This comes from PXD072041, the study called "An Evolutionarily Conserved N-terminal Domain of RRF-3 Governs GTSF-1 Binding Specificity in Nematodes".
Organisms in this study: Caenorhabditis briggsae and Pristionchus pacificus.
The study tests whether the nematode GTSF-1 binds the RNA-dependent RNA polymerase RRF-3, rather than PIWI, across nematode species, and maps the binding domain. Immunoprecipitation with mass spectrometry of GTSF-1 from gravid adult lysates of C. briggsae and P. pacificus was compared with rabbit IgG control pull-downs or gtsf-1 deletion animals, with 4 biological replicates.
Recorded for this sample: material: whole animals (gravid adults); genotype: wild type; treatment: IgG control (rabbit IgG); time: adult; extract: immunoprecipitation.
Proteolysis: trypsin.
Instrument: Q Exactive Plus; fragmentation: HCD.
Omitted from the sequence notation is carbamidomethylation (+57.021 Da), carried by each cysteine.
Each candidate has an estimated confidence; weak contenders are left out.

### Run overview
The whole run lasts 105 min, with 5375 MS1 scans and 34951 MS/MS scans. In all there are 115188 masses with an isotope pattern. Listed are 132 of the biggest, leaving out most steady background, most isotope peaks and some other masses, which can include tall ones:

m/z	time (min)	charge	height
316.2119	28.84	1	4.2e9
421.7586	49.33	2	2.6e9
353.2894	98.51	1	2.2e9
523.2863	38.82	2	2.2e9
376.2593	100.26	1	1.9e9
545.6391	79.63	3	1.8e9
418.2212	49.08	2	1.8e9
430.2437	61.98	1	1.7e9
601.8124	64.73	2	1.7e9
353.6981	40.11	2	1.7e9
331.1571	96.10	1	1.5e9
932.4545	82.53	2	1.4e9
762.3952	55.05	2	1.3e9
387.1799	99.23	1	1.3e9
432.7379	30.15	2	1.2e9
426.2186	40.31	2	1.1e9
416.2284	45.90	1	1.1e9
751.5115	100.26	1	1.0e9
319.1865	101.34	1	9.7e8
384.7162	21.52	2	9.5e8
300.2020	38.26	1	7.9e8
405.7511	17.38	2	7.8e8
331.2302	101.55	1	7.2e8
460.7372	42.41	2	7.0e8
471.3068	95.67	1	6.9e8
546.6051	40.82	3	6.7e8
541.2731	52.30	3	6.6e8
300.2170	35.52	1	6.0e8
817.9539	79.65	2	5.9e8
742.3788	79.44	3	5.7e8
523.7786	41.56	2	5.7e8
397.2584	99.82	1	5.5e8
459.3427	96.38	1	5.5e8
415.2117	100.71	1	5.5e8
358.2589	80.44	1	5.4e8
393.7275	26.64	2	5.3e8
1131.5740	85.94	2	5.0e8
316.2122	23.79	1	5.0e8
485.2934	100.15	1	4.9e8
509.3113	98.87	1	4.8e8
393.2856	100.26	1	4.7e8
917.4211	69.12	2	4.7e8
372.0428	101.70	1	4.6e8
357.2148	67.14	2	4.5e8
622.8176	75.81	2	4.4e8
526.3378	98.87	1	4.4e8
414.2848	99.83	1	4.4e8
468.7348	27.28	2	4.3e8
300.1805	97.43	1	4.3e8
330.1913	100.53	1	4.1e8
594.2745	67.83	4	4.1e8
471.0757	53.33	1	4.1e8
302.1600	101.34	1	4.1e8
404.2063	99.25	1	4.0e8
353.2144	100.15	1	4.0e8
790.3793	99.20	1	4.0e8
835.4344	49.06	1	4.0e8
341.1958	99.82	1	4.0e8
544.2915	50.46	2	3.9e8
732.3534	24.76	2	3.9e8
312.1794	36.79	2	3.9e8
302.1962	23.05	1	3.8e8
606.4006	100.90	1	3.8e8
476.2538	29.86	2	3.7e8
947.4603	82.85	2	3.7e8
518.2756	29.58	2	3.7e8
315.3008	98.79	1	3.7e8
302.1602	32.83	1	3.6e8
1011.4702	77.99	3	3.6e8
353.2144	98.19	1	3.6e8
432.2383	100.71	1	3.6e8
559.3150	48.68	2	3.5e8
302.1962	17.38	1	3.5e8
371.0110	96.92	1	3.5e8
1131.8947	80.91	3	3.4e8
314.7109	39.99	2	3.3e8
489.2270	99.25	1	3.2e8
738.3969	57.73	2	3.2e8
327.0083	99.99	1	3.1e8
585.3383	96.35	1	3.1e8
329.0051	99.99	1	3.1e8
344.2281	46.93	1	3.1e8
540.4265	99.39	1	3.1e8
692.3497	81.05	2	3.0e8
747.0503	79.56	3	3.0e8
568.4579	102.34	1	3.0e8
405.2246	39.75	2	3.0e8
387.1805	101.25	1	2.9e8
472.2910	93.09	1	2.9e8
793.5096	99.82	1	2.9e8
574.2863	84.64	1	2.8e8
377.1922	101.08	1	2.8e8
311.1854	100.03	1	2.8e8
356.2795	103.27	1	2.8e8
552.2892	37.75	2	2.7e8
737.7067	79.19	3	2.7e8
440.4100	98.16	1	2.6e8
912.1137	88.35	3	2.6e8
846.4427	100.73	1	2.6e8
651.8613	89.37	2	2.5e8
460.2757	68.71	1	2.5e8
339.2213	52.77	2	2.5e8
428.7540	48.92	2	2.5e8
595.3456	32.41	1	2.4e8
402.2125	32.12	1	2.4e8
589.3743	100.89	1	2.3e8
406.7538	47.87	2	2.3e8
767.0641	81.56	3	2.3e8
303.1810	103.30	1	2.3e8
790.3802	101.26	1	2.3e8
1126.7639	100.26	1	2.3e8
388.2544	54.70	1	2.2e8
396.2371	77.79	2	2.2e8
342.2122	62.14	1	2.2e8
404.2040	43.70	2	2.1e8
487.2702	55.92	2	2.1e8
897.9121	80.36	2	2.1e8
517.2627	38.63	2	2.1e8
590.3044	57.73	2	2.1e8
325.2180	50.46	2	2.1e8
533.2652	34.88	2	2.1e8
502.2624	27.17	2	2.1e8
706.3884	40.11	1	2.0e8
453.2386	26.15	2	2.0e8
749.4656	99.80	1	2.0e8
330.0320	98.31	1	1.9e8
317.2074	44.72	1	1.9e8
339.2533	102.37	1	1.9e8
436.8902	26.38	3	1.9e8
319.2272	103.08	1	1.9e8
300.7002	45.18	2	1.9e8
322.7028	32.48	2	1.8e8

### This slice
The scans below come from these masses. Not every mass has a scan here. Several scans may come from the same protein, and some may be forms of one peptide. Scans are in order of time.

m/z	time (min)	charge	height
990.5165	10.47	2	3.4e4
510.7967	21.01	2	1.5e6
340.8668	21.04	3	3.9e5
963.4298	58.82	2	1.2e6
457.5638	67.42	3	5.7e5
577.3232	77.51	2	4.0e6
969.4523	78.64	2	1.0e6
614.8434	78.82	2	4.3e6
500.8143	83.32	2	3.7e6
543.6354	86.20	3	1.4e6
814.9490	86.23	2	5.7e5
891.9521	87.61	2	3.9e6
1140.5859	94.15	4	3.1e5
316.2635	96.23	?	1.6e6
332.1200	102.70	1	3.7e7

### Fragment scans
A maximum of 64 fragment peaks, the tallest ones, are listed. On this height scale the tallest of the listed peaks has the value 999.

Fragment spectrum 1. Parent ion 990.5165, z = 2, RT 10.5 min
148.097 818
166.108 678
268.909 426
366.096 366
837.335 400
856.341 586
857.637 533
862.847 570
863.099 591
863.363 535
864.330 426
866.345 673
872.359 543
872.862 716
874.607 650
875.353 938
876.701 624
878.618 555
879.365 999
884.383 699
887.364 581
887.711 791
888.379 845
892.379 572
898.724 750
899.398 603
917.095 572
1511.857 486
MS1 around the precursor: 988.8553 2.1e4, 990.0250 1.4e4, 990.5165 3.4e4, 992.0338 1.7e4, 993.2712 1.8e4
Assignments: no ion series assigned
Possible identities: unidentified

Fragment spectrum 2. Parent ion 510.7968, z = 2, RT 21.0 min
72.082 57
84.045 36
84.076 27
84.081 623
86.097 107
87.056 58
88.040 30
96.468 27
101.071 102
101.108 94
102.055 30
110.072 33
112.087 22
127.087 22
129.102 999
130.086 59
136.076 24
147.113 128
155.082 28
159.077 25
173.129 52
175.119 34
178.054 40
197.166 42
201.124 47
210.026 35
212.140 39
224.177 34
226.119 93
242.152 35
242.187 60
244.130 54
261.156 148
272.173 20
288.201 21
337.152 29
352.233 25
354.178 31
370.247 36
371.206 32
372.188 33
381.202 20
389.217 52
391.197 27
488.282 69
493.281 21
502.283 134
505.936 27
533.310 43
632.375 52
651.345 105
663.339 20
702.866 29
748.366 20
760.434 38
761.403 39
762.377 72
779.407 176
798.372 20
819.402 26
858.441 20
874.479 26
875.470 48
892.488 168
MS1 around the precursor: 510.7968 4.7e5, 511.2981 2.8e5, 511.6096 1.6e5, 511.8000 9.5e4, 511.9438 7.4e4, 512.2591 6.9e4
Assignments:
147.11 → y1 +K
261.16 → y2 +N
389.22 → y3 +Q
488.28 → y4 +V
651.35 → y5 +Y
779.41 → y6 +Q
892.49 → y7 +L
242.19 → b2 +KL
370.25 → b3 +Q
533.31 → b4 +Y
632.38 → b5 +V
760.43 → b6 +Q
874.48 → b7 +N
129.10 → y1-H2O
130.09 → y1-NH3
244.13 → y2-NH3
371.21 → y3-H2O
372.19 → y3-NH3
762.38 → y6-NH3
875.47 → y7-NH3
224.18 → b2-H2O
352.23 → b3-H2O
101.11 → a1
502.28 → p-NH3(2+)
391.20 → internal-QYV
72.08 → imm. V
84.05 → imm. Q-NH3
84.08 → imm. K-NH3
86.10 → imm. L/I
87.06 → imm. N
101.07 → imm. Q
136.08 → imm. Y
Possible identities:
* KLQYVQNK | 0.99
Protein: sphinganine-1-phosphate aldolase (WBGene00090305, A0A2A6BR12, Pristionchus pacificus)

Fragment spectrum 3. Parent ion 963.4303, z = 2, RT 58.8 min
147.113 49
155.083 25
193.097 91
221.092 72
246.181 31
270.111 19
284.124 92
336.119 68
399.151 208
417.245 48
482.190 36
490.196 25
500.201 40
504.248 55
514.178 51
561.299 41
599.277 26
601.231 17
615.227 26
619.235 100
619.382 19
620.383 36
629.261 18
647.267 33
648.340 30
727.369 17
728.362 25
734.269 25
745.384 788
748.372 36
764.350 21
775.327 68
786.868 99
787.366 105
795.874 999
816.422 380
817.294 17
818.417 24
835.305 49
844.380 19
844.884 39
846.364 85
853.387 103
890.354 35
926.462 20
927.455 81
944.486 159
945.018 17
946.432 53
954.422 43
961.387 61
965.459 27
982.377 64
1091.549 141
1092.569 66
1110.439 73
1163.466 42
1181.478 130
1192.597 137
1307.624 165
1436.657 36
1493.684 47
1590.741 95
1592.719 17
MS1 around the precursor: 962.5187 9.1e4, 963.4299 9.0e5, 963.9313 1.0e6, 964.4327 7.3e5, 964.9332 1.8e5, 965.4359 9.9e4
Assignments:
147.11 → y1 +K
246.18 → y2 +V
417.25 → y4 +GN
561.30 → y6 +GS
745.38 → y8 +PS
816.42 → y9 +A
944.49 → y10 +Q
1091.55 → y11 +F
1192.60 → y12 +T
1307.62 → y13 +D
1436.66 → y14 +E
1493.68 → y15 +G
1590.74 → y16 +P
795.87 → y16(2+)
853.39 → y17(2+) +D
221.09 → b2 +GY
336.12 → b3 +D
490.20 → b5 +PG
619.24 → b6 +E
734.27 → b7 +D
835.31 → b8 +T
982.38 → b9 +F
1110.44 → b10 +Q
1181.48 → b11 +A
727.37 → y8-H2O
728.36 → y8-NH3
926.46 → y10-H2O
927.46 → y10-NH3
786.87 → y16-H2O(2+)
787.37 → y16-NH3(2+)
844.38 → y17-H2O(2+)
601.23 → b6-H2O
817.29 → b8-H2O
1163.47 → b11-H2O
193.10 → a2
954.42 → p-H2O(2+)
155.08 → internal-PG
270.11 → internal-DPG
284.12 → internal-PGE
399.15 → internal-DPGE
500.20 → internal-PGEDT
647.27 → internal-PGEDTF
Possible identities:
* GYDPGEDTFQAPSGSGNVK | 0.99
Protein: Aconitate hydratase, mitochondrial (WBGene00097679, A0A454XLQ6, Pristionchus pacificus)

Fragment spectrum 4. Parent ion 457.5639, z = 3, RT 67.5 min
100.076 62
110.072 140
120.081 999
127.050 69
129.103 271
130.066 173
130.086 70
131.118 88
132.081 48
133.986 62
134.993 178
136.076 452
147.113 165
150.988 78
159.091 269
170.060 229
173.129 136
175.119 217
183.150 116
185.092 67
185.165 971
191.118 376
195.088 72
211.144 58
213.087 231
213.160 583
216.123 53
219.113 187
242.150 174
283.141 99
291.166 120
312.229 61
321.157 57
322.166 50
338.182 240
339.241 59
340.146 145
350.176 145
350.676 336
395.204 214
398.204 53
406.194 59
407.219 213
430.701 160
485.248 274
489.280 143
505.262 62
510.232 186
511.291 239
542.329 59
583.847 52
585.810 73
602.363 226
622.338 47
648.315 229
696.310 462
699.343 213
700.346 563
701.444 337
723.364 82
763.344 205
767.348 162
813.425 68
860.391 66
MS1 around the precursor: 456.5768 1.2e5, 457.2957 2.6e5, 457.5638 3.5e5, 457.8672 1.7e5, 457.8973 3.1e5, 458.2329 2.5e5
Assignments:
175.12 → y1 +R
338.18 → y2 +Y
485.25 → y3 +F
648.32 → y4 +Y
763.34 → y5 +D
860.39 → y6 +P
430.70 → y6(2+)
398.20 → b4
511.29 → b5 +I
723.36 → b7 +PD
321.16 → y2-NH3
283.14 → b3-H2O
339.24 → internal-KPI
120.08 → imm. F
136.08 → imm. Y
Possible identities:
* GDKPIPDYFYR | 0.99
Protein: Probable NADH dehydrogenase [ubiquinone] 1 beta subcomplex subunit 2, mitochondrial (CBG03233, Q61Z75, Caenorhabditis briggsae)

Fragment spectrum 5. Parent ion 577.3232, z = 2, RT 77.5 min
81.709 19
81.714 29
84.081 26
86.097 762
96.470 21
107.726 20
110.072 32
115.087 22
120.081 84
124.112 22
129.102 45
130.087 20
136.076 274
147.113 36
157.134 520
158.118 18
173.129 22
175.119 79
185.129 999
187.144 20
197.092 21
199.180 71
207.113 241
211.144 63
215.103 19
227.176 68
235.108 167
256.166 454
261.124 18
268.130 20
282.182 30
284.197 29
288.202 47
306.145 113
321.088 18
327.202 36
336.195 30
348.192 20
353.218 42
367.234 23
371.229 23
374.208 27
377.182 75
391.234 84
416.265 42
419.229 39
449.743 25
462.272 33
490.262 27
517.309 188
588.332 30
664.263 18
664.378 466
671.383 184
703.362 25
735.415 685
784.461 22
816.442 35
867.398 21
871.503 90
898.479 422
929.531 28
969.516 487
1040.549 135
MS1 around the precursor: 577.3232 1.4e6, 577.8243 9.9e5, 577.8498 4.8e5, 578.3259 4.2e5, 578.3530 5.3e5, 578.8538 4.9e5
Assignments:
175.12 → y1 +R
288.20 → y2 +L
416.27 → y3 +Q
517.31 → y4 +T
664.38 → y5 +F
735.42 → y6 +A
898.48 → y7 +Y
449.74 → y7(2+)
969.52 → y8 +A
1040.55 → y9 +A
185.13 → b2 +LA
256.17 → b3 +A
419.23 → b4 +Y
490.26 → b5 +A
157.13 → a2
391.23 → a4
462.27 → a5
207.11 → internal-AY-CO
235.11 → internal-AY
306.15 → internal-AAY
377.18 → internal-FTQ
86.10 → imm. L/I
120.08 → imm. F
136.08 → imm. Y
Possible identities:
* LAAYAFTQLR | 0.99
Protein: sphinganine-1-phosphate aldolase (WBGene00090305, A0A2A6BR12, Pristionchus pacificus)

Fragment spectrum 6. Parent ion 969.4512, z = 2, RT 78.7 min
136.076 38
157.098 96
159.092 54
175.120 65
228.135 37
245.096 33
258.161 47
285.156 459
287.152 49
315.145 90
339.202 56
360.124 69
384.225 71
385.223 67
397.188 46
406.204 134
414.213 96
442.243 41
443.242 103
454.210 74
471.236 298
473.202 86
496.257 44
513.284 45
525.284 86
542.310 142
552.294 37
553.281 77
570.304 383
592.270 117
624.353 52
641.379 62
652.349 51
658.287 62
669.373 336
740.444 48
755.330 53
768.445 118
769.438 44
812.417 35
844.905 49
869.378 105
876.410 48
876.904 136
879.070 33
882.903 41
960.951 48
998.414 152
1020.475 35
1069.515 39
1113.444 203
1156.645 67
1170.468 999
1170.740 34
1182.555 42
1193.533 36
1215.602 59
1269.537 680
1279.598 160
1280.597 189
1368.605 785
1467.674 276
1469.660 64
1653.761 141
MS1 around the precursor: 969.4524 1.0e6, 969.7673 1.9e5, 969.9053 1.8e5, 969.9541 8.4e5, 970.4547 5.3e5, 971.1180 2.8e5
Assignments:
175.12 → y1 +R
406.20 → y4 +GSS
592.27 → y6 +GE
755.33 → y7 +Y
869.38 → y8 +N
998.41 → y9 +E
1113.44 → y10 +D
1170.47 → y11 +G
1269.54 → y12 +V
1368.61 → y13 +V
1467.67 → y14 +V
1653.76 → y15 +W
157.10 → b2 +GV
285.16 → b3 +Q
471.24 → b4 +W
570.30 → b5 +V
669.37 → b6 +V
768.45 → b7 +V
882.90 → y16-NH3(2+)
454.21 → b4-NH3
552.29 → b5-H2O
553.28 → b5-NH3
652.35 → b6-NH3
443.24 → a4
542.31 → a5
641.38 → a6
740.44 → a7
228.14 → internal-VQ
287.15 → internal-QW-CO
315.15 → internal-QW
385.22 → internal-WVV
414.21 → internal-VQW
513.28 → internal-VQWV
136.08 → imm. Y
159.09 → imm. W
Possible identities:
* GVQWVVVGDENYGEGSSR | 0.99
Protein: Aconitate hydratase, mitochondrial (WBGene00097679, A0A454XLQ6, Pristionchus pacificus)

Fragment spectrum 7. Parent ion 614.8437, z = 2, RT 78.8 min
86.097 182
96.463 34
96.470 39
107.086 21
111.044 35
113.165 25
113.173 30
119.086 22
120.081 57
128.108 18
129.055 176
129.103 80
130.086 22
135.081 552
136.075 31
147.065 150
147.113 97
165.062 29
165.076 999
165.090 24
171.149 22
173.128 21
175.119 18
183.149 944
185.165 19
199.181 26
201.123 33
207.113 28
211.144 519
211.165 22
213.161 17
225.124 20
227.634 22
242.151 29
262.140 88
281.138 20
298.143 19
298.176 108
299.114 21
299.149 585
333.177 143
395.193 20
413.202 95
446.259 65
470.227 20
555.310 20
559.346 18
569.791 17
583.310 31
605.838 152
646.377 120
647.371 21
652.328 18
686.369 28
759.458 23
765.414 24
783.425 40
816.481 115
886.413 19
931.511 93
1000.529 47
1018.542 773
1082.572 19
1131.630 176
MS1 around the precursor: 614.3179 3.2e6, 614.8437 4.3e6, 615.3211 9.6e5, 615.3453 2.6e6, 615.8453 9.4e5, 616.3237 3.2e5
Assignments:
147.11 → y1 +K
262.14 → y2 +D
333.18 → y3 +A
446.26 → y4 +I
559.35 → y5 +L
646.38 → y6 +S
759.46 → y7 +I
816.48 → y8 +G
931.51 → y9 +D
1018.54 → y10 +S
1131.63 → y11 +L
211.14 → b2 +PL
298.18 → b3 +S
413.20 → b4 +D
470.23 → b5 +G
583.31 → b6 +I
783.43 → b8 +SL
1082.57 → b11 +IAD
129.10 → y1-H2O
130.09 → y1-NH3
1000.53 → y10-H2O
395.19 → b4-H2O
652.33 → b7-H2O
765.41 → b8-H2O
183.15 → a2
555.31 → a6
605.84 → p-H2O(2+)
173.13 → internal-LS-CO
201.12 → internal-LS
86.10 → imm. L/I
Possible identities:
* PLSDGISLIADK | 0.99
Protein: sphinganine-1-phosphate aldolase (WBGene00090305, A0A2A6BR12, Pristionchus pacificus)

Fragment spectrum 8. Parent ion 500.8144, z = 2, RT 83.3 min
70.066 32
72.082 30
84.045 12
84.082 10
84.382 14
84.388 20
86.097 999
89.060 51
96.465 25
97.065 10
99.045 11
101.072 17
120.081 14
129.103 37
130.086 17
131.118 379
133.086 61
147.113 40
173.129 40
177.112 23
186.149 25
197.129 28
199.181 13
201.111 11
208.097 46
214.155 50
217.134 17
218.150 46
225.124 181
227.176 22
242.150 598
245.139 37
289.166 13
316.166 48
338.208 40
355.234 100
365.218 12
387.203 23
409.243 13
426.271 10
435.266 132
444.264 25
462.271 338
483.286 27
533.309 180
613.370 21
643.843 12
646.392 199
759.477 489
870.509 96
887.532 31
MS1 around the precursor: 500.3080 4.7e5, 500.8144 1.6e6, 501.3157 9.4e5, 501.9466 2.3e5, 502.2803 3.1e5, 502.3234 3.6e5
Assignments:
147.11 → y1 +K
218.15 → y2 +A
365.22 → y3 +F
462.27 → y4 +P
533.31 → y5 +A
646.39 → y6 +L
759.48 → y7 +L
887.53 → y8 +Q
242.15 → b2 +LQ
355.23 → b3 +L
129.10 → y1-H2O
130.09 → y1-NH3
444.26 → y4-H2O
870.51 → y8-NH3
225.12 → b2-NH3
338.21 → b3-NH3
214.16 → a2
199.18 → internal-LL-CO
227.18 → internal-LL
316.17 → internal-APF
387.20 → internal-APFA
426.27 → internal-QLLA
70.07 → imm. P
84.05 → imm. Q-NH3
84.08 → imm. K-NH3
86.10 → imm. L/I
101.07 → imm. Q
120.08 → imm. F
Possible identities:
* LQLLAPFAK | 0.99
Protein: Aconitate hydratase, mitochondrial (WBGene00097679, A0A454XLQ6, Pristionchus pacificus)

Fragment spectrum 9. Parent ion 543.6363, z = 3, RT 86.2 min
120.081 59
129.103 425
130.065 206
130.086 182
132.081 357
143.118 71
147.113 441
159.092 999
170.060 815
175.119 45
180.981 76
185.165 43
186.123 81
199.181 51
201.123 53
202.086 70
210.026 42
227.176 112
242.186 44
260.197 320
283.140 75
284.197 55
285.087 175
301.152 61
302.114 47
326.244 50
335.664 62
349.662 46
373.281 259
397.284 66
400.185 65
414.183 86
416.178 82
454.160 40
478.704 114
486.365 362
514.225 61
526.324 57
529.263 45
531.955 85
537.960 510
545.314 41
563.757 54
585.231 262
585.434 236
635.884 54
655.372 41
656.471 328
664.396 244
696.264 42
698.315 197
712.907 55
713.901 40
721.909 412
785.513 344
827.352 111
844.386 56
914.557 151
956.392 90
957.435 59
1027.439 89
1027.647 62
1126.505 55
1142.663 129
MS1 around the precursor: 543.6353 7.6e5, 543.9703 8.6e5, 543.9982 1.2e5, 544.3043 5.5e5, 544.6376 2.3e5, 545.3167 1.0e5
Assignments:
147.11 → y1 +K
260.20 → y2 +I
373.28 → y3 +L
486.37 → y4 +I
585.43 → y5 +V
656.47 → y6 +A
785.51 → y7 +E
914.56 → y8 +E
1027.65 → y9 +L
1142.66 → y10 +D
635.88 → y11(2+) +K
664.40 → y12(2+) +G
721.91 → y13(2+) +D
302.11 → b2 +WD
844.39 → b7
129.10 → y1-H2O
130.09 → y1-NH3
242.19 → y2-H2O
712.91 → y13-H2O(2+)
585.23 → b5-NH3
698.32 → b6-NH3
349.66 → b6-NH3(2+)
827.35 → b7-NH3
414.18 → b7-NH3(2+)
956.39 → b8-NH3
478.70 → b8-NH3(2+)
1027.44 → b9-NH3
514.23 → b9-NH3(2+)
1126.51 → b10-NH3
563.76 → b10-NH3(2+)
537.96 → p-NH3(3+)
186.12 → internal-GK
199.18 → internal-IL-CO
227.18 → internal-IL
284.20 → internal-AVI
301.15 → internal-DGK
326.24 → internal-VIL
397.28 → internal-AVIL
416.18 → internal-DGKD
159.09 → imm. W
Possible identities:
* WDGKDLEEAVILIK | 0.99
Protein: Aconitate hydratase, mitochondrial (WBGene00097679, A0A454XLQ6, Pristionchus pacificus)

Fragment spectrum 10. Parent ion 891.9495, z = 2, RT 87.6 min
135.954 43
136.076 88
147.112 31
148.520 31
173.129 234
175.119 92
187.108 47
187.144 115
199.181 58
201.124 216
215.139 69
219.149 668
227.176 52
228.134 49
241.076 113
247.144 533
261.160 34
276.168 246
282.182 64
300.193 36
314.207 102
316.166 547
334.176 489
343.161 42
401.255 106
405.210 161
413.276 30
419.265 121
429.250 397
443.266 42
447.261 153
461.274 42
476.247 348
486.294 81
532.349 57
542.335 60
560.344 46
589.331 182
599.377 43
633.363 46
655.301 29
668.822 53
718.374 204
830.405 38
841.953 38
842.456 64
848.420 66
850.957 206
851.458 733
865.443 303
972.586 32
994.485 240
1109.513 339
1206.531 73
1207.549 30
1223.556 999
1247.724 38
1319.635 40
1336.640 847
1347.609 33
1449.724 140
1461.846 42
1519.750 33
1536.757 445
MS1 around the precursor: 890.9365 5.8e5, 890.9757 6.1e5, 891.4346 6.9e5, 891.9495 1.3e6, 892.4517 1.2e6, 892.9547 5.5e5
Assignments:
175.12 → y1 +R
276.17 → y2 +T
405.21 → y3 +E
476.25 → y4 +A
589.33 → y5 +L
718.37 → y6 +E
865.44 → y7 +F
994.49 → y8 +E
1109.51 → y9 +D
1223.56 → y10 +N
1336.64 → y11 +L
668.82 → y11(2+)
1449.72 → y12 +I
1536.76 → y13 +S
247.14 → b2 +FV
334.18 → b3 +S
447.26 → b4 +I
560.34 → b5 +L
848.42 → y7-NH3
1206.53 → y10-NH3
316.17 → b3-H2O
429.25 → b4-H2O
542.34 → b5-H2O
219.15 → a2
419.27 → a4
532.35 → a5
173.13 → internal-SI-CO
187.11 → internal-VS
199.18 → internal-IL-CO
201.12 → internal-SI
227.18 → internal-IL
228.13 → internal-LN
282.18 → internal-VSI-H2O
300.19 → internal-VSI
314.21 → internal-SIL
343.16 → internal-LND
413.28 → internal-VSIL
Possible identities:
* FVSILNDEFELAETR | 0.75
* other | 0.25

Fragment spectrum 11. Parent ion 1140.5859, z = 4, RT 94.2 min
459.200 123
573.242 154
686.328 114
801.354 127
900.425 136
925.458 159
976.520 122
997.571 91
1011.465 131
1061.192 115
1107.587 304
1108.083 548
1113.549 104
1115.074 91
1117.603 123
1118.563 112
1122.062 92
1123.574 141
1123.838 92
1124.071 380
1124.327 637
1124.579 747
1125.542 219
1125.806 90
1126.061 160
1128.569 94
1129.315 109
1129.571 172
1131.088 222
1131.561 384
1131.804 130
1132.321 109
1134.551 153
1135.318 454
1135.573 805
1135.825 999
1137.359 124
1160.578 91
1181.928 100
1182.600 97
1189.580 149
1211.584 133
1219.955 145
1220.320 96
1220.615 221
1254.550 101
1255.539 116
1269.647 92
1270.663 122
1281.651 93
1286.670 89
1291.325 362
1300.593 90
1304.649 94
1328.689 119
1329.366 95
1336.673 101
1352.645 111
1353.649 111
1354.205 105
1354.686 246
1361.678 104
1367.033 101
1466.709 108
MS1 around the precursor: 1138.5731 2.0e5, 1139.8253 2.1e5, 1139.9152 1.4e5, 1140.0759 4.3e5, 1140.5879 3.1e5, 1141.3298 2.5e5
Assignments: no ion series assigned
Possible identities: unknown

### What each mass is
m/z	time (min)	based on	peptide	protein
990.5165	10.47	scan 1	no label	-
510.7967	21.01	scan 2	KLQYVQNK	sphinganine-1-phosphate aldolase (A0A2A6BR12)
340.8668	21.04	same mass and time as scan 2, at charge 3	KLQYVQNK	sphinganine-1-phosphate aldolase (A0A2A6BR12)
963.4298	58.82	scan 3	GYDPGEDTFQAPSGSGNVK	Aconitate hydratase, mitochondrial (A0A454XLQ6)
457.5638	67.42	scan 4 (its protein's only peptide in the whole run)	GDKPIPDYFYR	CBG03233 (rests on one peptide)
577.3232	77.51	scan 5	LAAYAFTQLR	sphinganine-1-phosphate aldolase (A0A2A6BR12)
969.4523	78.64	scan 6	GVQWVVVGDENYGEGSSR	Aconitate hydratase, mitochondrial (A0A454XLQ6)
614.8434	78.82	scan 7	PLSDGISLIADK	sphinganine-1-phosphate aldolase (A0A2A6BR12)
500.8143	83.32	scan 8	LQLLAPFAK	Aconitate hydratase, mitochondrial (A0A454XLQ6)
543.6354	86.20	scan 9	WDGKDLEEAVILIK	Aconitate hydratase, mitochondrial (A0A454XLQ6)
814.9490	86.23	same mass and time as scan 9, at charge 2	WDGKDLEEAVILIK	Aconitate hydratase, mitochondrial (A0A454XLQ6)
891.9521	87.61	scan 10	FVSILNDEFELAETR (uncertain)	-
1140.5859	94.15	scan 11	no label	-
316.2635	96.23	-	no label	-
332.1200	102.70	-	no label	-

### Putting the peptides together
- Scans 2, 5 and 7: 3 peptides of sphinganine-1-phosphate aldolase (WBGene00090305, A0A2A6BR12, Pristionchus pacificus). These scans cover residues 503-514 and 529-546 of its 994 residues.
- Scans 3, 6, 8 and 9: 4 peptides of Aconitate hydratase, mitochondrial (WBGene00097679, A0A454XLQ6, Pristionchus pacificus). These scans cover residues 532-550, 558-580 and 647-664 of its 776 residues.